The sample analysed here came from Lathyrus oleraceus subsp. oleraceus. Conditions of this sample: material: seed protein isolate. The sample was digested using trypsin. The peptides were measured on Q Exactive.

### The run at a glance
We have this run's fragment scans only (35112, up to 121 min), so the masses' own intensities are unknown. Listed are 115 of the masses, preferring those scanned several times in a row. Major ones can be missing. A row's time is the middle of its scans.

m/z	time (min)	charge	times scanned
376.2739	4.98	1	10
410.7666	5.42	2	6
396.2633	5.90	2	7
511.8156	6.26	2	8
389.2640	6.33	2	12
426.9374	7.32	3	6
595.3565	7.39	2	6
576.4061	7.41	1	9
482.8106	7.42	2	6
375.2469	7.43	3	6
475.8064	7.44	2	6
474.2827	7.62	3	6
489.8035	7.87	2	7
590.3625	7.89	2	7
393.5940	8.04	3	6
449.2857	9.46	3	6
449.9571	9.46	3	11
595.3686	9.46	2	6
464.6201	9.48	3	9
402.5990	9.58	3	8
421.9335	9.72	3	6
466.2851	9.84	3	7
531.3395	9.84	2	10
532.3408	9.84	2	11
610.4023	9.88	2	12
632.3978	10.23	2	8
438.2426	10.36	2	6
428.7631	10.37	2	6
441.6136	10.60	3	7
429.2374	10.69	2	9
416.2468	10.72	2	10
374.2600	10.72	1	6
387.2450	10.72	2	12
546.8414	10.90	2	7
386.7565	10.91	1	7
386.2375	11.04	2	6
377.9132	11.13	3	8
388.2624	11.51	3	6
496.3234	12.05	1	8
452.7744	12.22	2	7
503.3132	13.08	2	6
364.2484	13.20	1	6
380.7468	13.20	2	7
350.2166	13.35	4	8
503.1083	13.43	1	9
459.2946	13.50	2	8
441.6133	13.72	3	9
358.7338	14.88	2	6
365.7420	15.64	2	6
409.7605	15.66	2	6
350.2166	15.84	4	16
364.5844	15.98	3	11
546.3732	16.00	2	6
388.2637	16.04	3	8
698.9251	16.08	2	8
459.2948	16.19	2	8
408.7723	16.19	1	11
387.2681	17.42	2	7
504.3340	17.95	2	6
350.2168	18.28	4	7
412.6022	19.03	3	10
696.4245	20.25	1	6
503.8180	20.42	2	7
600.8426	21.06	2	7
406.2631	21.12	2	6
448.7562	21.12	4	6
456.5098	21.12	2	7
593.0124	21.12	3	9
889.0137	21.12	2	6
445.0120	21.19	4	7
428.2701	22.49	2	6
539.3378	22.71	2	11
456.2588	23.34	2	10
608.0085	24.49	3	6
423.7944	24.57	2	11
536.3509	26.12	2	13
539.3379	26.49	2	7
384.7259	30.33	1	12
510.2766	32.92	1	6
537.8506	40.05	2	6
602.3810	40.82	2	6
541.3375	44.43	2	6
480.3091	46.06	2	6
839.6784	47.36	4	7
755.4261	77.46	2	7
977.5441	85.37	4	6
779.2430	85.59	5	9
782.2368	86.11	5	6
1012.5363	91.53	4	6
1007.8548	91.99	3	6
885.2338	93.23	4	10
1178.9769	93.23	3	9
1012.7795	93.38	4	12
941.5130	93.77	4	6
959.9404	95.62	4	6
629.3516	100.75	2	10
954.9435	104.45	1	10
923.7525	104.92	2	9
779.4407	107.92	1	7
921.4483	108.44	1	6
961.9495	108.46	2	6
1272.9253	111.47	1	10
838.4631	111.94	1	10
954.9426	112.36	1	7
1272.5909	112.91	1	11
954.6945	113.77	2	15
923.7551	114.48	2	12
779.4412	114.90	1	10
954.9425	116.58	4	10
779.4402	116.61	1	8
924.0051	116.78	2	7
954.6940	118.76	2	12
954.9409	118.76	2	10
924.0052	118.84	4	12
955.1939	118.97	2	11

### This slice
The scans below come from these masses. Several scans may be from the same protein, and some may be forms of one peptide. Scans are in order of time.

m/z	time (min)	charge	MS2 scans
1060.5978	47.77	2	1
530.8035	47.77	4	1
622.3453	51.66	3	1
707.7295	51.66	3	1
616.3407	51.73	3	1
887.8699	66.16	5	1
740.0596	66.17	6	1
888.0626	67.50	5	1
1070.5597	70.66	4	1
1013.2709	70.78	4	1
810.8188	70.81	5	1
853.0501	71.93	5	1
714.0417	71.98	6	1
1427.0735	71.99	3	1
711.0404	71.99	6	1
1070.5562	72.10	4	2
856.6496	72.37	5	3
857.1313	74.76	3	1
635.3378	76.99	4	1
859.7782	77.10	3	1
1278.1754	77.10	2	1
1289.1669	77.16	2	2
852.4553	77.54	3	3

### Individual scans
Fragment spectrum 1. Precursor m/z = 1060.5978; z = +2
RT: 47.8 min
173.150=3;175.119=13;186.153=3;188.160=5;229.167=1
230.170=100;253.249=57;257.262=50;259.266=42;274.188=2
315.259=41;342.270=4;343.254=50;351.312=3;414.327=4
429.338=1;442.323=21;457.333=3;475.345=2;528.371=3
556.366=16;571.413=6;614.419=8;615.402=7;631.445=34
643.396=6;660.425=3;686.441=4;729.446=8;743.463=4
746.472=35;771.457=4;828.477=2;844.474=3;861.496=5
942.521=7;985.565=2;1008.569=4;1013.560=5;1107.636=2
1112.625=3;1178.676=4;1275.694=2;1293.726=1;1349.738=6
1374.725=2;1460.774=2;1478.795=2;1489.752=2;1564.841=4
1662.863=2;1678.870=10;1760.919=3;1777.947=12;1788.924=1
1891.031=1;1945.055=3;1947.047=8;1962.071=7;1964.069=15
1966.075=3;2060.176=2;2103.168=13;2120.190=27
Assigned peaks:
- 175.119: y1
- 230.170: tag ion
- 274.188: y2
- 315.259: a1
- 343.254: b1
- 414.327: a2
- 429.338: internal K[+229.1629]V-CO
- 442.323: b2
- 457.333: internal K[+229.1629]V
- 528.371: a3
- 556.366: b3
- 614.419: y3-NH3
- 615.402: a4
- 631.445: y3
- 643.396: b4
- 729.446: y4-NH3
- 743.463: a5
- 746.472: y4
- 771.457: b5
- 828.477: b6
- 844.474: y5-NH3
- 861.496: y5
- 942.521: b7
- 985.565: a8
- 1008.569: y6
- 1013.560: b8
- 1107.636: y7
- 1112.625: b9
- 1178.676: y8
- 1275.694: y9-NH3
- 1349.738: y10
- 1374.725: b11
- 1460.774: y11-NH3
- 1489.752: b12
- 1564.841: y12
- 1678.870: y13
- 1760.919: y14-NH3
- 1777.947: y14
- 2120.190: precursor
Best hit: [+229.1629]-IVNSQGNAVFDDK[+229.1629]VR (prob. 99%)

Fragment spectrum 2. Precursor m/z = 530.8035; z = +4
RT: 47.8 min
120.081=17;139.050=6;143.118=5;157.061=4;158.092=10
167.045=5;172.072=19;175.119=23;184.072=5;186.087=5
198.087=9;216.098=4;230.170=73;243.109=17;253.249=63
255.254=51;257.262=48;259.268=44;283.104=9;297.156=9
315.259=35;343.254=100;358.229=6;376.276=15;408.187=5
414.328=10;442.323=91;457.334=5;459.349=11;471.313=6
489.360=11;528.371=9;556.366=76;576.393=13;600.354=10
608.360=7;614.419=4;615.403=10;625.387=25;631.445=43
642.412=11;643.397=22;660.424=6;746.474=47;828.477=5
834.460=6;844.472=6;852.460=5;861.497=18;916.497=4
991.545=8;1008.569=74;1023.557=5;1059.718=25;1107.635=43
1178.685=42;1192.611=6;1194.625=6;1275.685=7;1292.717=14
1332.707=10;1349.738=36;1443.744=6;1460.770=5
The same neutral mass as scan 1, in a different charge state and at about the same time. Recurring here: that scan's b6, y1, y3, y4, y5, y6, y7 and y10.
Assigned peaks:
- 120.081: immonium F
- 158.092: y1-NH3
- 172.072: internal GN
- 175.119: y1
- 186.087: internal QG
- 198.087: internal SQ-H2O
- 216.098: internal SQ
- 230.170: tag ion
- 243.109: internal GNA
- 315.259: a1
- 343.254: b1
- 414.328: a2
- 442.323: b2
- 457.334: internal K[+229.1629]V
- 528.371: a3
- 556.366: b3
- 614.419: y3-NH3
- 615.403: a4
- 625.387: b4-H2O
- 631.445: y3
- 643.397: b4
- 746.474: y4
- 828.477: b6
- 844.472: y5-NH3
- 861.497: y5
- 991.545: y6-NH3
- 1008.569: y6
- 1107.635: y7
- 1275.685: y9-NH3
- 1292.717: y9
- 1332.707: y10-NH3
- 1349.738: y10
- 1460.770: y11-NH3
Best hit: [+229.1629]-IVNSQGNAVFDDK[+229.1629]VR (prob. 99%)

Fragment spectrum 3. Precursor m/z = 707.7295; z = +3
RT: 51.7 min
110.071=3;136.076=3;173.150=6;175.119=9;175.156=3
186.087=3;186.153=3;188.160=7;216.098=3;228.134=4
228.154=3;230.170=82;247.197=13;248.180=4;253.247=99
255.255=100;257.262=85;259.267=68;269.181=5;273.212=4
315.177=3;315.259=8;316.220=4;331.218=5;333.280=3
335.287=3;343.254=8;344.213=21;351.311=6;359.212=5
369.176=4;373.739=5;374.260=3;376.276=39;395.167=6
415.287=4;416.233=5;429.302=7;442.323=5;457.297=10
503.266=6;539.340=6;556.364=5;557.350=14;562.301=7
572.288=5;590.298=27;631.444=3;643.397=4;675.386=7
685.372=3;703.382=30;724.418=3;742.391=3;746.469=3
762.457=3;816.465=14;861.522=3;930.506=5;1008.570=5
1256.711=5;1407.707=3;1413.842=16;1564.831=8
Assigned peaks:
- 175.119: y1
- 230.170: tag ion
- 315.259: a1
- 343.254: b1
- 373.739: y4++
- 442.323: b2
- 539.340: b3-NH3
- 556.364: b3
- 631.444: y3
- 643.397: b4
- 746.469: y4
- 1008.570: y6
Best hit: [+229.1629]-IVNSQGN[+0.9840]AVFDDK[+229.1629]VR (prob. 25%); [+229.1629]-IVN[+0.9840]SQGNAVFDDK[+229.1629]VR (prob. 25%); [+229.1629]-IVNSQGNAVFDDK[+229.1629]VR with an M+1 precursor (prob. 20%); [+229.1629]-IVNSQ[+0.9840]GNAVFDDK[+229.1629]VR (prob. 10%)

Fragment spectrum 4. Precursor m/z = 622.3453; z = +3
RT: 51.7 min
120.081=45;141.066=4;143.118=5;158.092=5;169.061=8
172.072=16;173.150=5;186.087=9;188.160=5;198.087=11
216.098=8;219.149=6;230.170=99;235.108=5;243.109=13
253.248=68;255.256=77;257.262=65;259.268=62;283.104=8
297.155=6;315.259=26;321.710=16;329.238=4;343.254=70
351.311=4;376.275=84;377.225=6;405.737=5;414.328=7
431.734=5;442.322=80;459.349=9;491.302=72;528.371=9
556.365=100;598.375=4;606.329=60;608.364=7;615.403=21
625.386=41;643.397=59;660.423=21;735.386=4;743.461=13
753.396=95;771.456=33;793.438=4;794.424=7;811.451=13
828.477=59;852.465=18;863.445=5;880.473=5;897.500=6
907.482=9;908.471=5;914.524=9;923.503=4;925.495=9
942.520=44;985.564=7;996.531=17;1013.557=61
Compared with scan 1, this peptide measures about 255.17 Da lighter. The peaks in common include that scan's b1, b2, b3, b4, b5, b6, b7 and b8. Moved by the same mass: scan 1's y3 to 376.275 (y1 here), y4 to 491.302 (y2 here), y5 to 606.329 (y3 here), y6 to 753.396 (y4 here), y7 to 852.465 (y5 here).
Assigned peaks:
- 120.081: immonium F
- 158.092: internal QG-CO
- 172.072: internal GN
- 186.087: internal QG
- 198.087: internal SQ-H2O
- 216.098: internal SQ
- 230.170: tag ion
- 243.109: internal GNA
- 315.259: a1
- 343.254: b1
- 376.275: y1
- 414.328: a2
- 442.322: b2
- 491.302: y2
- 528.371: a3
- 556.365: b3
- 606.329: y3
- 615.403: a4
- 625.386: b4-H2O
- 643.397: b4
- 735.386: y4-H2O
- 743.461: a5
- 753.396: y4
- 771.456: b5
- 811.451: b6-NH3
- 828.477: b6
- 852.465: y5
- 914.524: a7
- 923.503: y6
- 925.495: b7-NH3
- 942.520: b7
- 985.564: a8
- 996.531: b8-NH3
- 1013.557: b8
Best hit: [+229.1629]-IVNSQGNAVFDDK[+229.1629] (prob. 99%)

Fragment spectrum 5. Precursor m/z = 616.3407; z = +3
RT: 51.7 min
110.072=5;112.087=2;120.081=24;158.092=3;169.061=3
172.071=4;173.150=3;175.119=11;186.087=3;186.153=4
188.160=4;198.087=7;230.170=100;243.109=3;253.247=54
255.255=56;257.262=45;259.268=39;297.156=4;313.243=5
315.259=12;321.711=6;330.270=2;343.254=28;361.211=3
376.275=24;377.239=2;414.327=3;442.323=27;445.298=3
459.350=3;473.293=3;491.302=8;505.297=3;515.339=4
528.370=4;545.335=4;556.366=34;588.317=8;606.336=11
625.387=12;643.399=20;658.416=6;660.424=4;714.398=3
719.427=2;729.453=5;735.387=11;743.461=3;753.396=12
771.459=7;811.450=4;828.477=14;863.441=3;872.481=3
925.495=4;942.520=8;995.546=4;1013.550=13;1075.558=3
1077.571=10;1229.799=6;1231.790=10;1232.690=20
Assigned peaks: no assignments
Best hit: unassigned

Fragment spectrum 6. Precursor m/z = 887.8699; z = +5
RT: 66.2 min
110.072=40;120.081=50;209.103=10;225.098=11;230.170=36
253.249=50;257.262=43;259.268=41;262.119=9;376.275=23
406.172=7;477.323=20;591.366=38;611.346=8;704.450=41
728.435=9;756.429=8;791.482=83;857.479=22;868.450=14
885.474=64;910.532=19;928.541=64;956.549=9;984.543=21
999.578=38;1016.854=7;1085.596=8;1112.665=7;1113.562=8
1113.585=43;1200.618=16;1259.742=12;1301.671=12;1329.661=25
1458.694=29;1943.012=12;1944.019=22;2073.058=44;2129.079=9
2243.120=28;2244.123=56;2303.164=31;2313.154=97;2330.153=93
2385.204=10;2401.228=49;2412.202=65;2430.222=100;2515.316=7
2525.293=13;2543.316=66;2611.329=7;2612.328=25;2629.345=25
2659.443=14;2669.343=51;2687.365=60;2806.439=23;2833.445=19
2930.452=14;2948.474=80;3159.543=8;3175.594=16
Assigned peaks:
- 110.072: immonium H
- 120.081: immonium F
- 209.103: internal AH
- 225.098: internal HS
- 230.170: tag ion
- 262.119: internal FN
- 376.275: y1
- 406.172: internal SGFN
- 477.323: y2
- 591.366: y3
- 611.346: b4-NH3
- 704.450: y4
- 728.435: a5
- 756.429: b5
- 791.482: y5
- 857.479: a6
- 868.450: b6-NH3
- 885.474: b6
- 910.532: y6-H2O
- 928.541: y6
- 956.549: a7
- 984.543: b7
- 999.578: y7
- 1085.596: a8
- 1112.665: y8
- 1113.562: b16-H2O++
- 1113.585: b8
- 1200.618: b9
- 1259.742: y9
- 1301.671: a10
- 1329.661: b10
- 1458.694: b11
- 1944.019: b13
- 2073.058: b14
- 2244.123: b16
- 2313.154: b17-H2O
- 2412.202: b18-H2O
- 2430.222: b18
- 2515.316: a19
- 2525.293: b19-H2O
- 2543.316: b19
- 2612.328: b20-H2O
- 2669.343: b21-H2O
- 2687.365: b21
- 2930.452: b23-H2O
- 2948.474: b23
- 3159.543: b25-NH3
Best hit: [+229.1629]-RGGQQEVESEEQK[+229.1629]EGNSVLSGFNVEFLAHSLNTK[+229.1629] (prob. 99%)

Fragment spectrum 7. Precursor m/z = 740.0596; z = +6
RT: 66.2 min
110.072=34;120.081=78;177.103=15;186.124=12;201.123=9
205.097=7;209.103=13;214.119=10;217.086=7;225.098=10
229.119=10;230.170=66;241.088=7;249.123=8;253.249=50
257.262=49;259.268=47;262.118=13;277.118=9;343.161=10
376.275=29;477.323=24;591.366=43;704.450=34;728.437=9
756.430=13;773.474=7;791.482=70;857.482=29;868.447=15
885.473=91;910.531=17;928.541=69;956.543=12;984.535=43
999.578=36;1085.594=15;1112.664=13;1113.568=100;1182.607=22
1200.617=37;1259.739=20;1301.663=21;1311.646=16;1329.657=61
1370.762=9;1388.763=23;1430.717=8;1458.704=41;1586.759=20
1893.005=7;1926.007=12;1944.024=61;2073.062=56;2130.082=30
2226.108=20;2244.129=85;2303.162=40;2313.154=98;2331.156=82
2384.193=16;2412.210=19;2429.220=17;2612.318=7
The same neutral mass as scan 6, in a different charge state and at about the same time. Shared peaks include scan 6's y2, y3, y4, y5, y6, y7, y8 and y9.
Assigned peaks:
- 110.072: immonium H
- 120.081: immonium F
- 177.103: internal GF-CO
- 186.124: internal NV-CO
- 201.123: internal LS
- 205.097: internal GF
- 209.103: internal AH
- 214.119: internal NV
- 225.098: internal HS
- 229.119: internal EV
- 230.170: tag ion
- 249.123: internal EF-CO
- 262.118: internal FN
- 277.118: internal EF
- 343.161: internal NVE
- 376.275: y1
- 477.323: y2
- 591.366: y3
- 704.450: y4
- 728.437: a5
- 756.430: b5
- 773.474: y5-H2O
- 791.482: y5
- 857.482: a6
- 868.447: b6-NH3
- 885.473: b6
- 910.531: y6-H2O
- 928.541: y6
- 956.543: a7
- 984.535: b7
- 999.578: y7
- 1112.664: y8
- 1182.607: b9-H2O
- 1200.617: b9
- 1259.739: y9
- 1301.663: a10
- 1311.646: b10-H2O
- 1329.657: b10
- 1370.762: y10-H2O
- 1388.763: y10
- 1458.704: b11
- 1586.759: b12
- 1893.005: y15
- 1926.007: b13-H2O
- 1944.024: b13
- 2073.062: b14
- 2130.082: b15
- 2226.108: b16-H2O
- 2244.129: b16
- 2303.162: a17
- 2313.154: b17-H2O
- 2331.156: b17
- 2412.210: b18-H2O
- 2612.318: b20-H2O
Best hit: [+229.1629]-RGGQQEVESEEQK[+229.1629]EGNSVLSGFNVEFLAHSLNTK[+229.1629] (prob. 99%)

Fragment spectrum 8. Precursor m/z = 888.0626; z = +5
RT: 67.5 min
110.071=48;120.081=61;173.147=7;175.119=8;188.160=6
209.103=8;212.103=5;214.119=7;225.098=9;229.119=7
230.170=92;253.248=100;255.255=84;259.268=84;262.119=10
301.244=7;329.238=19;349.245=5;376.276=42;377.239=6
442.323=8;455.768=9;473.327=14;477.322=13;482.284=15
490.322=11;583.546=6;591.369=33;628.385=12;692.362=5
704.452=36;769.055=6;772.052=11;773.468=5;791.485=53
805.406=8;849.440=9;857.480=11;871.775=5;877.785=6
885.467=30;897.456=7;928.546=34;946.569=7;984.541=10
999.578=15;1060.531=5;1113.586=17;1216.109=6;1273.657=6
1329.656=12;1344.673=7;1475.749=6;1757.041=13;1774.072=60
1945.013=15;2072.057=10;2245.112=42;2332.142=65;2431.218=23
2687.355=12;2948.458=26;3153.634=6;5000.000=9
Compared with scan 7, this peptide measures about 0.96 Da heavier. Shared peaks include scan 7's b10, y1, y2, y3, y4, y5, y6 and y7. Moved by the same mass: that scan's b16 to 2245.112, b17 to 2332.142.
Assigned peaks:
- 110.071: immonium H
- 120.081: immonium F
- 209.103: internal AH
- 214.119: internal NV
- 225.098: internal HS
- 229.119: internal EV
- 230.170: tag ion
- 262.119: internal FN
- 376.276: y1
- 455.768: y6-H2O++
- 477.322: y2
- 591.369: y3
- 704.452: y4
- 773.468: y5-H2O
- 791.485: y5
- 857.480: a6
- 877.785: b20+++
- 885.467: b6
- 928.546: y6
- 984.541: b7
- 999.578: y7
- 1113.586: b8
- 1216.109: b18++
- 1329.656: b10
- 1344.673: b21++
- 2245.112: b16
- 2332.142: b17
- 2431.218: b18
Best hit: [+229.1629]-RGGQQEVESEEQK[+229.1629]EGN[+0.9840]SVLSGFNVEFLAHSLNTK[+229.1629] (prob. 65%); [+229.1629]-RGGQQEVESEEQ[+0.9840]K[+229.1629]EGNSVLSGFNVEFLAHSLNTK[+229.1629] (prob. 35%)
The peaks do not settle the modification site.

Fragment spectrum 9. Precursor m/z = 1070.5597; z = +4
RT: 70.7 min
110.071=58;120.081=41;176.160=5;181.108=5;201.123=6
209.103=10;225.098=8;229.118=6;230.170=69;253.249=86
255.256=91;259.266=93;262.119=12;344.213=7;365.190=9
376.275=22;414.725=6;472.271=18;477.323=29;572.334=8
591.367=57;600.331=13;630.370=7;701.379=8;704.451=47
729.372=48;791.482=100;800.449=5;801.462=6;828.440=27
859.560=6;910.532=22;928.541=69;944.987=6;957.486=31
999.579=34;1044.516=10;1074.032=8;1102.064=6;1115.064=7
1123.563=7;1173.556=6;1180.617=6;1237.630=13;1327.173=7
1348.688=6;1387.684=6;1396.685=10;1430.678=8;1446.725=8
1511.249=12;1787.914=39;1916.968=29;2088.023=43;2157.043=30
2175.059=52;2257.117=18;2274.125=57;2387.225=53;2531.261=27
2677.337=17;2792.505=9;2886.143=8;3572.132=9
Against scan 6, the neutral mass is about 156.10 Da lighter. Shared peaks include that scan's y1, y2, y3, y4, y5, y6 and y7. Shifted by that mass: that scan's b5 to 600.331 (b4 here), b6 to 729.372 (b5 here), b7 to 828.440 (b6 here), b8 to 957.486 (b7 here), b9 to 1044.516 (b8 here).
Assigned peaks:
- 110.071: immonium H
- 120.081: immonium F
- 181.108: internal AH-CO
- 201.123: internal LS
- 209.103: internal AH
- 225.098: internal HS
- 229.118: internal EV
- 230.170: tag ion
- 262.119: internal FN
- 344.213: b2
- 376.275: y1
- 472.271: b3
- 477.323: y2
- 572.334: a4
- 591.367: y3
- 600.331: b4
- 630.370: y9++
- 701.379: a5
- 704.451: y4
- 729.372: b5
- 791.482: y5
- 800.449: a6
- 828.440: b6
- 910.532: y6-H2O
- 928.541: y6
- 957.486: b7
- 999.579: y7
- 1044.516: b8
- 1173.556: b9
- 1237.630: b19++
- 1387.684: b22-H2O++
- 1396.685: b22++
- 1787.914: b12
- 1916.968: b13
- 2088.023: b15
- 2157.043: b16-H2O
- 2175.059: b16
- 2257.117: b17-NH3
- 2274.125: b17
- 2387.225: b18
- 2531.261: b20
Best hit: [+229.1629]-GGQQEVESEEQK[+229.1629]EGNSVLSGFNVEFLAHSLNTK[+229.1629] (prob. 99%)

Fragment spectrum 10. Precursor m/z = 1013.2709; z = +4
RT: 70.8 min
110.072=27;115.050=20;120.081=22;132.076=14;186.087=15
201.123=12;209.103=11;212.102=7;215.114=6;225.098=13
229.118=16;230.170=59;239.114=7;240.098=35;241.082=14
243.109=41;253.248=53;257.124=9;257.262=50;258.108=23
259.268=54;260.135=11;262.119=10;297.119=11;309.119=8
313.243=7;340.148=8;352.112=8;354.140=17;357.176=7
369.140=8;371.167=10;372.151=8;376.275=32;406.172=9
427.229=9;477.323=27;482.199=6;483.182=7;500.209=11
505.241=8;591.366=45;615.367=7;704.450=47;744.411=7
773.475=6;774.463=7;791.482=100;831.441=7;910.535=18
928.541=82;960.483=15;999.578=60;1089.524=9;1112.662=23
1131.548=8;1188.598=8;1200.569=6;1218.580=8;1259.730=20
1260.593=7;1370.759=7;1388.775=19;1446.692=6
Compared with scan 9, the neutral mass is about 229.16 Da lighter. Recurring here: that scan's y1, y2, y3, y4, y5, y6 and y7. Shifted by that mass: scan 9's b3 to 243.109, b4 to 371.167, b5 to 500.209.
Assigned peaks:
- 110.072: immonium H
- 115.050: b2
- 120.081: immonium F
- 186.087: internal GQ
- 201.123: internal LS
- 209.103: internal AH
- 215.114: a3
- 225.098: b3-H2O
- 229.118: internal EV
- 230.170: tag ion
- 240.098: internal QE-H2O
- 243.109: b3
- 257.124: internal QQ
- 258.108: internal QE
- 262.119: internal FN
- 354.140: b4-NH3
- 357.176: internal QEV
- 371.167: b4
- 376.275: y1
- 406.172: internal SGFN
- 477.323: y2
- 482.199: b5-H2O
- 483.182: b5-NH3
- 500.209: b5
- 591.366: y3
- 615.367: internal EQK[+229.1629]
- 704.450: y4
- 744.411: internal EEQK[+229.1629]
- 773.475: y5-H2O
- 791.482: y5
- 831.441: y21+++
- 910.535: y6-H2O
- 928.541: y6
- 999.578: y7
- 1112.662: y8
- 1259.730: y9
- 1370.759: y10-H2O
- 1388.775: y10
Best hit: GGQQEVESEEQK[+229.1629]EGNSVLSGFNVEFLAHSLNTK[+229.1629] (prob. 99%)

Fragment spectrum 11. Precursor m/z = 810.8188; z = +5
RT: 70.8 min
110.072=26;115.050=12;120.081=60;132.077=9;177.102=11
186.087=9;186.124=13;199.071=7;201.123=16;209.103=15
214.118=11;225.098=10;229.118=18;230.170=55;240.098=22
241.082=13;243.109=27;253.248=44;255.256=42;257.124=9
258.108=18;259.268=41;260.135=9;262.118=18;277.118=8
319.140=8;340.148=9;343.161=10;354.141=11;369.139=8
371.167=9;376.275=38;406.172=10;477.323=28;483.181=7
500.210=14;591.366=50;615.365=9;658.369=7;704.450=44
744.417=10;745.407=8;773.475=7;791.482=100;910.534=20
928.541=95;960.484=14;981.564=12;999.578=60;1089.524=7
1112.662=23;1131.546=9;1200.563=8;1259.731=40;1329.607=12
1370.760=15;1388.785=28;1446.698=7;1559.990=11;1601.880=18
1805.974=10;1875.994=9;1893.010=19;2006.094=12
Same neutral mass as scan 10, in a different charge state and at about the same time. The peaks in common include scan 10's y3, y4, y5, y6, y7, y8, y9 and y10.
Assigned peaks:
- 110.072: immonium H
- 115.050: b2
- 120.081: immonium F
- 186.087: internal GQ
- 186.124: internal NV-CO
- 201.123: internal LS
- 209.103: internal AH
- 214.118: internal NV
- 225.098: b3-H2O
- 229.118: internal EV
- 230.170: tag ion
- 240.098: internal QE-H2O
- 243.109: b3
- 257.124: internal QQ
- 258.108: internal QE
- 262.118: internal FN
- 277.118: internal EF
- 319.140: internal GFN
- 343.161: internal NVE
- 354.141: b4-NH3
- 371.167: b4
- 376.275: y1
- 406.172: internal SGFN
- 477.323: y2
- 483.181: b5-NH3
- 500.210: b5
- 591.366: y3
- 615.365: internal EQK[+229.1629]
- 658.369: internal K[+229.1629]EGN
- 704.450: y4
- 744.417: y11++
- 773.475: y5-H2O
- 791.482: y5
- 910.534: y6-H2O
- 928.541: y6
- 981.564: y7-H2O
- 999.578: y7
- 1112.662: y8
- 1259.731: y9
- 1370.760: y10-H2O
- 1388.785: y10
- 1601.880: y12
- 1805.974: y14
- 1875.994: y15-NH3
- 1893.010: y15
- 2006.094: y16
Best hit: GGQQEVESEEQK[+229.1629]EGNSVLSGFNVEFLAHSLNTK[+229.1629] (prob. 99%)

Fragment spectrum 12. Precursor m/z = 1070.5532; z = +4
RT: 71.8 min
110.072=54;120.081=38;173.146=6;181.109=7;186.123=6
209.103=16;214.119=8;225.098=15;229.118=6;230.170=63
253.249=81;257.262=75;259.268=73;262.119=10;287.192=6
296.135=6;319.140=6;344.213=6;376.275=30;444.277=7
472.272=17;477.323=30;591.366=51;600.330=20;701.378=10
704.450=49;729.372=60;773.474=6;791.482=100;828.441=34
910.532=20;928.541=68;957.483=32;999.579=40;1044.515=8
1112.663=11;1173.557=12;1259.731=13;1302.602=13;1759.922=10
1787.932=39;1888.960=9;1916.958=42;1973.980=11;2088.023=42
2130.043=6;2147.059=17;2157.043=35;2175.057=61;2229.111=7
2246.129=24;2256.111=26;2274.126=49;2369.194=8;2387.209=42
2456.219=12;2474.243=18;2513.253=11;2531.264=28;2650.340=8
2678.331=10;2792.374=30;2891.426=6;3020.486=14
The same precursor as scan 9. The peaks in common include that scan's b20, y1, y2, y3, y4, y5, y6 and y7.
Assigned peaks:
- 110.072: immonium H
- 120.081: immonium F
- 181.109: internal AH-CO
- 186.123: internal NV-CO
- 209.103: internal AH
- 214.119: internal NV
- 225.098: internal HS
- 229.118: internal EV
- 230.170: tag ion
- 262.119: internal FN
- 287.192: b1
- 296.135: internal AHS
- 319.140: internal GFN
- 344.213: b2
- 376.275: y1
- 444.277: a3
- 472.272: b3
- 477.323: y2
- 591.366: y3
- 600.330: b4
- 701.378: a5
- 704.450: y4
- 729.372: b5
- 773.474: y5-H2O
- 791.482: y5
- 828.441: b6
- 910.532: y6-H2O
- 928.541: y6
- 957.483: b7
- 999.579: y7
- 1044.515: b8
- 1112.663: y8
- 1173.557: b9
- 1259.731: y9
- 1302.602: b10
- 1759.922: a12
- 1787.932: b12
- 1888.960: a13
- 1916.958: b13
- 1973.980: b14
- 2088.023: b15
- 2147.059: a16
- 2157.043: b16-H2O
- 2175.057: b16
- 2246.129: a17
- 2256.111: b17-H2O
- 2274.126: b17
- 2369.194: b18-H2O
- 2387.209: b18
- 2456.219: b19-H2O
- 2474.243: b19
- 2513.253: b20-H2O
- 2531.264: b20
- 2650.340: a21
- 2678.331: b21
- 2792.374: b22
- 2891.426: b23
- 3020.486: b24
Best hit: [+229.1629]-GGQQEVESEEQK[+229.1629]EGNSVLSGFNVEFLAHSLNTK[+229.1629] (prob. 90%)

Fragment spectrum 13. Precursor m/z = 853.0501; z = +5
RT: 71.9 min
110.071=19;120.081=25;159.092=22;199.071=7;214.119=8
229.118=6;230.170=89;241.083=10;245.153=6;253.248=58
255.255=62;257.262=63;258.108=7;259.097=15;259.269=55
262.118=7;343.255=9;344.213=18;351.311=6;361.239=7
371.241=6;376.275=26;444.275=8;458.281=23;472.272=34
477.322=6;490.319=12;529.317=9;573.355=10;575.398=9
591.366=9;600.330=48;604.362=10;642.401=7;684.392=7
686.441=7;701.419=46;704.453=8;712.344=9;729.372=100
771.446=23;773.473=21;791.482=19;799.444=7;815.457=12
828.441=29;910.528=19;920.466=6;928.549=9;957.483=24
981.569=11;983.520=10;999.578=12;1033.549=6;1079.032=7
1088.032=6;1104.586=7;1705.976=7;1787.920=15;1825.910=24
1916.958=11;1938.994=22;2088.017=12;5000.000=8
Assigned peaks: no assignments
Best hit: unidentified

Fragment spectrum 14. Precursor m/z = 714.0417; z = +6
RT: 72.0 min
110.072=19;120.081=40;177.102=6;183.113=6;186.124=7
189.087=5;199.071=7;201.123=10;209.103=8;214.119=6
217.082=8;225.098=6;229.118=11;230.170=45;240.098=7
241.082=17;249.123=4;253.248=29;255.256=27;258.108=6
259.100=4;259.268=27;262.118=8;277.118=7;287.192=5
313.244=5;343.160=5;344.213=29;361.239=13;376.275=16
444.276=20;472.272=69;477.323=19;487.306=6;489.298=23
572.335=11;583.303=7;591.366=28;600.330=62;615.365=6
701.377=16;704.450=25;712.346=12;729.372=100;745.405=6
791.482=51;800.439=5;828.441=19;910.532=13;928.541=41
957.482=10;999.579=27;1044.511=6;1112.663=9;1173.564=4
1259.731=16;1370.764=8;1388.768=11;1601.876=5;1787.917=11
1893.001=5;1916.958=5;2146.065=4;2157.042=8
The same neutral mass as scan 9, at another charge. Recurring here: scan 9's b13, y1, y2, y3, y4, y5, y6 and y7.
Assigned peaks:
- 110.072: immonium H
- 120.081: immonium F
- 183.113: internal LS-H2O
- 186.124: internal NV-CO
- 189.087: internal ES-CO
- 199.071: internal ES-H2O
- 201.123: internal LS
- 209.103: internal AH
- 214.119: internal NV
- 217.082: internal ES
- 225.098: internal HS
- 229.118: internal EV
- 230.170: tag ion
- 240.098: internal QE-H2O
- 249.123: internal EF-CO
- 258.108: internal QE
- 262.118: internal FN
- 277.118: internal EF
- 287.192: b1
- 343.160: internal NVE
- 344.213: b2
- 376.275: y1
- 444.276: a3
- 472.272: b3
- 477.323: y2
- 487.306: internal K[+229.1629]E
- 572.335: a4
- 583.303: b4-NH3
- 591.366: y3
- 600.330: b4
- 615.365: internal EQK[+229.1629]
- 701.377: a5
- 704.450: y4
- 712.346: b5-NH3
- 729.372: b5
- 791.482: y5
- 828.441: b6
- 910.532: y6-H2O
- 928.541: y6
- 957.482: b7
- 999.579: y7
- 1044.511: b8
- 1112.663: y8
- 1173.564: b9
- 1259.731: y9
- 1370.764: y10-H2O
- 1388.768: y10
- 1601.876: y12
- 1787.917: b12
- 1893.001: y15
- 1916.958: b13
- 2157.042: b16-H2O
Best hit: [+229.1629]-GGQQEVESEEQK[+229.1629]EGNSVLSGFNVEFLAHSLNTK[+229.1629] (prob. 99%)

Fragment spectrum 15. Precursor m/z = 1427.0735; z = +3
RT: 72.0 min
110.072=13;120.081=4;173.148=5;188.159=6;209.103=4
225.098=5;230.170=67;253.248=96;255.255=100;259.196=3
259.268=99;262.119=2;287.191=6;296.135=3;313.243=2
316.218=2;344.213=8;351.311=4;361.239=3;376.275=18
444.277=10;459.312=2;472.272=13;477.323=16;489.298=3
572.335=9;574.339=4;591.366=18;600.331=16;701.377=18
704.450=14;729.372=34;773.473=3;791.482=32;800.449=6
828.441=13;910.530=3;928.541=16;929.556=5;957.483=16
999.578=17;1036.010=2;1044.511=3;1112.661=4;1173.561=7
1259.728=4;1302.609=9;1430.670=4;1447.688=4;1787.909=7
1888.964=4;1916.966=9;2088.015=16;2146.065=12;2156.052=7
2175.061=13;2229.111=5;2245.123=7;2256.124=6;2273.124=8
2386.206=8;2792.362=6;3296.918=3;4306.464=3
The same neutral mass as scan 14, in a different charge state and at about the same time. The peaks in common include that scan's y2, y3, y4, y5, y6, y7, y8 and y9.
Assigned peaks:
- 110.072: immonium H
- 120.081: immonium F
- 209.103: internal AH
- 225.098: internal HS
- 230.170: tag ion
- 259.196: a1
- 262.119: internal FN
- 287.191: b1
- 296.135: internal AHS
- 316.218: a2
- 344.213: b2
- 376.275: y1
- 444.277: a3
- 459.312: y2-H2O
- 472.272: b3
- 477.323: y2
- 572.335: a4
- 574.339: y3-NH3
- 591.366: y3
- 600.331: b4
- 701.377: a5
- 704.450: y4
- 729.372: b5
- 773.473: y5-H2O
- 791.482: y5
- 800.449: a6
- 828.441: b6
- 910.530: y6-H2O
- 928.541: y6
- 957.483: b7
- 999.578: y7
- 1036.010: b15-NH3++
- 1044.511: b8
- 1112.661: y8
- 1173.561: b9
- 1259.728: y9
- 1302.609: b10
- 1430.670: b11
- 1787.909: b12
- 1888.964: a13
- 1916.966: b13
- 2088.015: b15
- 2175.061: b16
- 2256.124: b17-H2O
- 2792.362: b22
Best hit: [+229.1629]-GGQQEVESEEQK[+229.1629]EGNSVLSGFNVEFLAHSLNTK[+229.1629] (prob. 99%)

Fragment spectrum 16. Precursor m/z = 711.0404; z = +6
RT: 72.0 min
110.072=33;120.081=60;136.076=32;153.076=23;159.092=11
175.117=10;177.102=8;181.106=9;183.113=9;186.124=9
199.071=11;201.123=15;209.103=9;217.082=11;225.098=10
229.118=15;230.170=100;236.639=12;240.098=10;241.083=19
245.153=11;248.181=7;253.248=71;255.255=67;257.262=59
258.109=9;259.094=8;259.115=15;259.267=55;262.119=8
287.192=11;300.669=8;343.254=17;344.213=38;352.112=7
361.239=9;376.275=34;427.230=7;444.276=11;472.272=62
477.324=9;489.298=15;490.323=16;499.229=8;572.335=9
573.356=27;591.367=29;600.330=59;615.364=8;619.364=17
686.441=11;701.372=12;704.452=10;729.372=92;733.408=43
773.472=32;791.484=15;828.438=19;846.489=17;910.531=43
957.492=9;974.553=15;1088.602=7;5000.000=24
Assigned peaks:
- 110.072: immonium H
- 120.081: immonium F
- 230.170: tag ion
- 287.192: b1
- 344.213: b2
- 376.275: y1
- 444.276: a3
- 472.272: b3
- 477.324: y2
- 572.335: a4
- 573.356: y3-H2O
- 591.367: y3
- 600.330: b4
- 615.364: internal EQK[+229.1629]
- 686.441: y4-H2O
- 704.452: y4
- 729.372: b5
- 773.472: y5
- 828.438: b6
- 910.531: y6
- 957.492: b7
Best hit: [+229.1629]-GGQQEVESEEQK[+229.1629]EGNSVLSGFNVEFLAHS[-18.0106]LNTK[+229.1629] (prob. 25%)

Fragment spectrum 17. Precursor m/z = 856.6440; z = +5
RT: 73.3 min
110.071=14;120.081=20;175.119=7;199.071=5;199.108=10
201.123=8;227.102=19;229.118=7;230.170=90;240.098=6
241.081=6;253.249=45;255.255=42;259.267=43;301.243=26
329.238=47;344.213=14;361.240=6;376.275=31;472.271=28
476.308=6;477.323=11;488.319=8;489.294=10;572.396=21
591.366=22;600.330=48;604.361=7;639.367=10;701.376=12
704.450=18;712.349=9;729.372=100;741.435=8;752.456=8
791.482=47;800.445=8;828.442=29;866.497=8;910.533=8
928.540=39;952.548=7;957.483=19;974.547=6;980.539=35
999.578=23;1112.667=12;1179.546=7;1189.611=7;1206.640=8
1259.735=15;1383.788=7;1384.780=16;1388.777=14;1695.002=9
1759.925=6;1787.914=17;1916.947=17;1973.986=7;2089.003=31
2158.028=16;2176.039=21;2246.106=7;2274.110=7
The same neutral mass as scan 12, in a different charge state. The peaks in common include scan 12's y2, y3, y4, y5, y6, y7, y8 and y9.
Assigned peaks:
- 110.071: immonium H
- 120.081: immonium F
- 201.123: internal LS
- 229.118: internal EV
- 230.170: tag ion
- 344.213: b2
- 376.275: y1
- 472.271: b3
- 477.323: y2
- 591.366: y3
- 600.330: b4
- 701.376: a5
- 704.450: y4
- 712.349: b5-NH3
- 729.372: b5
- 791.482: y5
- 800.445: a6
- 828.442: b6
- 910.533: y6-H2O
- 928.540: y6
- 957.483: b7
- 999.578: y7
- 1112.667: y8
- 1259.735: y9
- 1388.777: y10
- 1759.925: a12
- 1787.914: b12
- 1916.947: b13
- 1973.986: b14
- 2158.028: b16-NH3
- 2274.110: b17
Best hit: [+229.1629]-GGQQEVESEEQK[+229.1629]EGNSVLSGFNVEFLAHSLNTK[+229.1629] (prob. 90%)

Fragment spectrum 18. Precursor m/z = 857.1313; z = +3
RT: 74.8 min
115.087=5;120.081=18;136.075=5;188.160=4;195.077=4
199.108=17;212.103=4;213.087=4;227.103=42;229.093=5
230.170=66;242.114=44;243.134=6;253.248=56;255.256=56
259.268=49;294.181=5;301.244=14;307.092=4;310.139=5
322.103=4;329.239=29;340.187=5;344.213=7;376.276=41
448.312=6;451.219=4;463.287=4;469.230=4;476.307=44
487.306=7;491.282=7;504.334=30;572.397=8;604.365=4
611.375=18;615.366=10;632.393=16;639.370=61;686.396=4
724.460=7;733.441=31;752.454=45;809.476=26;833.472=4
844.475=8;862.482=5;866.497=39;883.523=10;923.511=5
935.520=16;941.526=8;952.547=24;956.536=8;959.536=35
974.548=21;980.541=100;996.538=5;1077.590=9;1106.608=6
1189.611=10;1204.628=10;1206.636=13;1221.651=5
Assigned peaks:
- 120.081: immonium F
- 136.075: immonium Y
- 199.108: internal PE-CO
- 212.103: internal NP
- 227.103: internal PE
- 229.093: internal GGN
- 230.170: tag ion
- 243.134: internal EI
- 301.244: a1
- 329.239: b1
- 340.187: internal PEI
- 376.276: y1
- 448.312: a2
- 469.230: internal PEIE
- 476.307: b2
- 487.306: y2-H2O
- 611.375: a3
- 615.366: y3-H2O
- 639.370: b3
- 724.460: a4
- 752.454: b4
- 809.476: b5
- 866.497: b6
- 952.547: a7
- 980.541: b7
- 1077.590: b8
- 1189.611: b9-NH3
- 1206.636: b9
Best hit: [+229.1629]-VFYLGGNPEIEFPE[+14.0157]TQEK[+229.1629] (prob. 80%)

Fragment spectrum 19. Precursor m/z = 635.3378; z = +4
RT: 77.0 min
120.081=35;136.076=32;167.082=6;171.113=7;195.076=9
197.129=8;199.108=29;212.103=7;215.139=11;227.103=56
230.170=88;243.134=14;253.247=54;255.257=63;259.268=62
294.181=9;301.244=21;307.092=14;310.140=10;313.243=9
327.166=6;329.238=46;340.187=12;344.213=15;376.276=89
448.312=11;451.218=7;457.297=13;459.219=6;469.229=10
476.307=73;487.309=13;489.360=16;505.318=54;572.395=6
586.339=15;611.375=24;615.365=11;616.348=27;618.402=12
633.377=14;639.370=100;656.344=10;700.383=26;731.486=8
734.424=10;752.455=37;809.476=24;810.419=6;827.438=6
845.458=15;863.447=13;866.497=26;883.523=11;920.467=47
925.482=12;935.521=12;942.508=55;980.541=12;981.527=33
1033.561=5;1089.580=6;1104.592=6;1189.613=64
Assigned peaks:
- 120.081: immonium F
- 136.076: immonium Y
- 167.082: internal N[-17.0265]P-CO
- 171.113: internal LG
- 195.076: internal N[-17.0265]P
- 199.108: internal PE-CO
- 215.139: internal EI-CO
- 227.103: internal PE
- 230.170: tag ion
- 243.134: internal EI
- 301.244: a1
- 329.238: b1
- 340.187: internal PEI
- 376.276: y1
- 448.312: a2
- 469.229: internal PEIE
- 476.307: b2
- 487.309: y2-H2O
- 505.318: y2
- 611.375: a3
- 615.365: y3-H2O
- 616.348: y3-NH3
- 633.377: y3
- 639.370: b3
- 734.424: y4
- 752.455: b4
- 809.476: b5
- 845.458: y5-H2O
- 866.497: b6
- 942.508: y6-H2O
- 1089.580: y7-H2O
- 1189.613: b9
Best hit: [+229.1629]-VFYLGGN[-17.0265]PEIEFPETQEK[+229.1629] (prob. 45%)

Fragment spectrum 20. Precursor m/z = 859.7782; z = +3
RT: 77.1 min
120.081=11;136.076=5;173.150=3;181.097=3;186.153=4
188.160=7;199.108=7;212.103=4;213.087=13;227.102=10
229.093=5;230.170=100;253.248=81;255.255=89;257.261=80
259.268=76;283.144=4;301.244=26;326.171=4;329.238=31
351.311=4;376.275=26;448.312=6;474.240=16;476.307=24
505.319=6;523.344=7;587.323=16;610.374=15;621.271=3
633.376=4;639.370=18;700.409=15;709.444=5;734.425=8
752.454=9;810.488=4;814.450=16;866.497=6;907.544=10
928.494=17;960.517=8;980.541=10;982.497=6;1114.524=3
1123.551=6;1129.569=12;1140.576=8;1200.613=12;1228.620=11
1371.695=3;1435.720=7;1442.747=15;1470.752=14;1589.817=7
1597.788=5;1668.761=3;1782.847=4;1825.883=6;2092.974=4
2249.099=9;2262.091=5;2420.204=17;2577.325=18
Assigned peaks:
- 120.081: immonium F
- 136.076: immonium Y
- 229.093: internal GGN
- 230.170: tag ion
- 301.244: a1
- 329.238: b1
- 376.275: y1
- 448.312: a2
- 476.307: b2
- 505.319: y2
- 633.376: y3
- 639.370: b3
- 734.425: y4
- 752.454: b4
- 866.497: b6
- 960.517: y6
- 980.541: b7
- 1371.695: y9
- 1442.747: a11
- 1470.752: b11
- 1597.788: y11
- 1825.883: y14
- 2249.099: y17
- 2577.325: precursor
Best hit: [+229.1629]-VFYLGGNPEIEFPETQEK[+229.1629] with a sodium ion in place of a proton (+21.982 Da); the site is not settled (prob. 90%)

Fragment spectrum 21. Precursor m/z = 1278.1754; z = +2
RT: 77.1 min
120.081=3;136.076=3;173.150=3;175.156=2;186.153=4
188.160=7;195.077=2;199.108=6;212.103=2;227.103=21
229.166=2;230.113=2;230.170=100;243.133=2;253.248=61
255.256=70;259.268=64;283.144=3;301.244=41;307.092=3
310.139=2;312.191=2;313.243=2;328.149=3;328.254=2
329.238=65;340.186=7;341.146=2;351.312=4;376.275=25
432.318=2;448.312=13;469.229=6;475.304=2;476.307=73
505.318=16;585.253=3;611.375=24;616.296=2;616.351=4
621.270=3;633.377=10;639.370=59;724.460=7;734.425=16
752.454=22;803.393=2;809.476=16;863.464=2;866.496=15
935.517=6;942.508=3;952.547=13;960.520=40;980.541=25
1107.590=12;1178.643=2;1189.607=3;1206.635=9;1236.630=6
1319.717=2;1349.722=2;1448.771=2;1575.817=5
Relative to scan 20, this peptide measures about 21.98 Da lighter. Shared peaks include that scan's b4, b6, b7, y1, y2, y3, y4 and y6. Moved by the same mass: that scan's b11 to 1448.771, y9 to 1349.722, y11 to 1575.817.
Assigned peaks:
- 120.081: immonium F
- 136.076: immonium Y
- 199.108: internal PE-CO
- 212.103: internal NP
- 227.103: internal PE
- 230.113: internal TQ
- 230.170: tag ion
- 243.133: internal EI
- 301.244: a1
- 310.139: internal PET-H2O
- 328.149: internal PET
- 329.238: b1
- 340.186: internal PEI
- 341.146: internal NPE
- 376.275: y1
- 448.312: a2
- 469.229: internal PEIE
- 476.307: b2
- 505.318: y2
- 585.253: internal PETQE
- 611.375: a3
- 616.296: internal PEIEF
- 616.351: y3-NH3
- 633.377: y3
- 639.370: b3
- 724.460: a4
- 734.425: y4
- 752.454: b4
- 809.476: b5
- 863.464: y5
- 866.496: b6
- 942.508: y6-H2O
- 952.547: a7
- 960.520: y6
- 980.541: b7
- 1107.590: y7
- 1178.643: a9
- 1189.607: b9-NH3
- 1206.635: b9
- 1236.630: y8
- 1319.717: b10
- 1349.722: y9
- 1448.771: b11
- 1575.817: y11
Best hit: [+229.1629]-VFYLGGNPEIEFPETQEK[+229.1629] (prob. 99%)

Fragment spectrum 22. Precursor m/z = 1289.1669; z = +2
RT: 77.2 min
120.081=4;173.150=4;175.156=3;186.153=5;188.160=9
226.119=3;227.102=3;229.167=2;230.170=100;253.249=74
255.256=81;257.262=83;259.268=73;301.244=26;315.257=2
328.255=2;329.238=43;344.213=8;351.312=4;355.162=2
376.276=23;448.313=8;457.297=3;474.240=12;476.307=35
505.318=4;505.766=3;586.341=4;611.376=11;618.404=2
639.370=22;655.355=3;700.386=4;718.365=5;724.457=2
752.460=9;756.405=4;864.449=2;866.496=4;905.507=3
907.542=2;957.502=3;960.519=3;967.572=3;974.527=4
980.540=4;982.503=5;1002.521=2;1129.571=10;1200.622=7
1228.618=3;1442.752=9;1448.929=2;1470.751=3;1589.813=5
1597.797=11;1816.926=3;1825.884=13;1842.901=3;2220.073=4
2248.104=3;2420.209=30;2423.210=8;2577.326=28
Same neutral mass as scan 20, at another charge and at about the same time. A modification may sit on another residue here, which would move the fragments between the two sites. Shared peaks include scan 20's b6, b7, b11, y1, y2, y6, y11 and y14.
Assigned peaks:
- 120.081: immonium F
- 230.170: tag ion
- 301.244: a1
- 329.238: b1
- 376.276: y1
- 448.313: a2
- 476.307: b2
- 505.318: y2
- 611.376: a3
- 639.370: b3
- 724.457: a4
- 752.460: b4
- 866.496: b6
- 960.519: y6
- 980.540: b7
- 1200.622: a9
- 1228.618: b9
- 1442.752: a11
- 1470.751: b11
- 1597.797: y11
- 1825.884: y14
- 2577.326: precursor
Best hit: [+229.1629]-VFYLGGNPEIEFPETQEK[+229.1629] with a sodium ion in place of a proton (+21.982 Da); the site is not settled (prob. 90%)

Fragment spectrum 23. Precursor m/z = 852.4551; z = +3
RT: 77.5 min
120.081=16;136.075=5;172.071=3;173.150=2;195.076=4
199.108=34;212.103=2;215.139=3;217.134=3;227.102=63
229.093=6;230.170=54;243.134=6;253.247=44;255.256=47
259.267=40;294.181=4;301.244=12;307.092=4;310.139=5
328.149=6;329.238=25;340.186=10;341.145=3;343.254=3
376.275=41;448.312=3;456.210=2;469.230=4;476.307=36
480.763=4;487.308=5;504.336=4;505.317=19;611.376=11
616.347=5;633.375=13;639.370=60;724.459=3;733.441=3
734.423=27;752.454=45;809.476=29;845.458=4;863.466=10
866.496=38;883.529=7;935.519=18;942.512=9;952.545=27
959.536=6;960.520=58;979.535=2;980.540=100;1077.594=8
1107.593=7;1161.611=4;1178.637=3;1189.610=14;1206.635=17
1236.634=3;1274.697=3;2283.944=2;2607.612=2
The same neutral mass as scan 21, in a different charge state and at about the same time. The peaks in common include scan 21's y1, y2, y3, y4, y5, y6, y7 and y8.
Assigned peaks:
- 120.081: immonium F
- 136.075: immonium Y
- 172.071: internal GN
- 199.108: internal PE-CO
- 212.103: internal NP
- 215.139: internal EI-CO
- 227.102: internal PE
- 229.093: internal GGN
- 230.170: tag ion
- 243.134: internal EI
- 301.244: a1
- 310.139: internal PET-H2O
- 328.149: internal PET
- 329.238: b1
- 340.186: internal PEI
- 341.145: internal NPE
- 376.275: y1
- 448.312: a2
- 456.210: internal PETQ
- 469.230: internal PEIE
- 476.307: b2
- 480.763: y6++
- 487.308: y2-H2O
- 505.317: y2
- 611.376: a3
- 616.347: y3-NH3
- 633.375: y3
- 639.370: b3
- 724.459: a4
- 734.423: y4
- 752.454: b4
- 809.476: b5
- 845.458: y5-H2O
- 863.466: y5
- 866.496: b6
- 942.512: y6-H2O
- 952.545: a7
- 960.520: y6
- 980.540: b7
- 1077.594: b8
- 1107.593: y7
- 1178.637: a9
- 1189.610: b9-NH3
- 1206.635: b9
- 1236.634: y8
Best hit: [+229.1629]-VFYLGGNPEIEFPETQEK[+229.1629] (prob. 99%)

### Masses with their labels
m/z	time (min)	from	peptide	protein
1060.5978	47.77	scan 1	[+229.1629]-IVNSQGNAVFDDK[+229.1629]VR	Cupin type-1 domain-containing protein (A0A9D4W4Y0)
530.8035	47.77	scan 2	[+229.1629]-IVNSQGNAVFDDK[+229.1629]VR	Cupin type-1 domain-containing protein (A0A9D4W4Y0)
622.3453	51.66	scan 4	[+229.1629]-IVNSQGNAVFDDK[+229.1629]	Cupin type-1 domain-containing protein (A0A9D4W4Y0)
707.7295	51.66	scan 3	[+229.1629]-IVNSQGN[+0.9840]AVFDDK[+229.1629]VR (only a guess)	Cupin type-1 domain-containing protein (A0A9D4W4Y0), if the peptide is right
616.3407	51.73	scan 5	not assigned	-
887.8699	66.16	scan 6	[+229.1629]-RGGQQEVESEEQK[+229.1629]EGNSVLSGFNVEFLAHSLNTK[+229.1629]	Cupin type-1 domain-containing protein (A0A9D4W4Y0)
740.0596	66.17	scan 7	[+229.1629]-RGGQQEVESEEQK[+229.1629]EGNSVLSGFNVEFLAHSLNTK[+229.1629]	Cupin type-1 domain-containing protein (A0A9D4W4Y0)
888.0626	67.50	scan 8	[+229.1629]-RGGQQEVESEEQK[+229.1629]EGN[+0.9840]SVLSGFNVEFLAHSLNTK[+229.1629] (site uncertain)	Cupin type-1 domain-containing protein (A0A9D4W4Y0)
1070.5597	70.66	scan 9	[+229.1629]-GGQQEVESEEQK[+229.1629]EGNSVLSGFNVEFLAHSLNTK[+229.1629]	Cupin type-1 domain-containing protein (A0A9D4W4Y0)
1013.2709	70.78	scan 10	GGQQEVESEEQK[+229.1629]EGNSVLSGFNVEFLAHSLNTK[+229.1629]	Cupin type-1 domain-containing protein (A0A9D4W4Y0)
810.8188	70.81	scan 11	GGQQEVESEEQK[+229.1629]EGNSVLSGFNVEFLAHSLNTK[+229.1629]	Cupin type-1 domain-containing protein (A0A9D4W4Y0)
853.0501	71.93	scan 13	not assigned	-
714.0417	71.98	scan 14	[+229.1629]-GGQQEVESEEQK[+229.1629]EGNSVLSGFNVEFLAHSLNTK[+229.1629]	Cupin type-1 domain-containing protein (A0A9D4W4Y0)
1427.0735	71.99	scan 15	[+229.1629]-GGQQEVESEEQK[+229.1629]EGNSVLSGFNVEFLAHSLNTK[+229.1629]	Cupin type-1 domain-containing protein (A0A9D4W4Y0)
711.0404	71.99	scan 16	[+229.1629]-GGQQEVESEEQK[+229.1629]EGNSVLSGFNVEFLAHS[-18.0106]LNTK[+229.1629] (only a guess)	Cupin type-1 domain-containing protein (A0A9D4W4Y0), if the peptide is right
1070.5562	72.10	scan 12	[+229.1629]-GGQQEVESEEQK[+229.1629]EGNSVLSGFNVEFLAHSLNTK[+229.1629]	Cupin type-1 domain-containing protein (A0A9D4W4Y0)
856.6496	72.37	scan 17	[+229.1629]-GGQQEVESEEQK[+229.1629]EGNSVLSGFNVEFLAHSLNTK[+229.1629]	Cupin type-1 domain-containing protein (A0A9D4W4Y0)
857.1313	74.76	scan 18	[+229.1629]-VFYLGGNPEIEFPE[+14.0157]TQEK[+229.1629] (uncertain)	Cupin type-1 domain-containing protein (A0A9D4W4Y0), if the peptide is right
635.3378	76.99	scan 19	[+229.1629]-VFYLGGN[-17.0265]PEIEFPETQEK[+229.1629] (only a guess)	Cupin type-1 domain-containing protein (A0A9D4W4Y0), if the peptide is right
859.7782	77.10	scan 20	[+229.1629]-VFYLGGNPEIEFPETQEK[+229.1629] and a sodium ion in place of a proton (+21.982 Da), position not fixed by the fragments	Cupin type-1 domain-containing protein (A0A9D4W4Y0)
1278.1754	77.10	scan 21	[+229.1629]-VFYLGGNPEIEFPETQEK[+229.1629]	Cupin type-1 domain-containing protein (A0A9D4W4Y0)
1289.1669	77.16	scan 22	[+229.1629]-VFYLGGNPEIEFPETQEK[+229.1629] with a sodium ion in place of a proton (+21.982 Da); the site is not settled	Cupin type-1 domain-containing protein (A0A9D4W4Y0)
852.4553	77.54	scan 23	[+229.1629]-VFYLGGNPEIEFPETQEK[+229.1629]	Cupin type-1 domain-containing protein (A0A9D4W4Y0)

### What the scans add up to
- Scans 1, 2, 4, 6, 7, 8, 9, 10, 11, 12, 14, 15, 17, 20, 21, 22 and 23: 5 peptides of Cupin type-1 domain-containing protein (KIW84_061704, A0A9D4W4Y0). These scans cover residues 186-203, 219-252 and 478-492 of its 572 residues. Scans 3, 16, 18 and 19 may belong here too.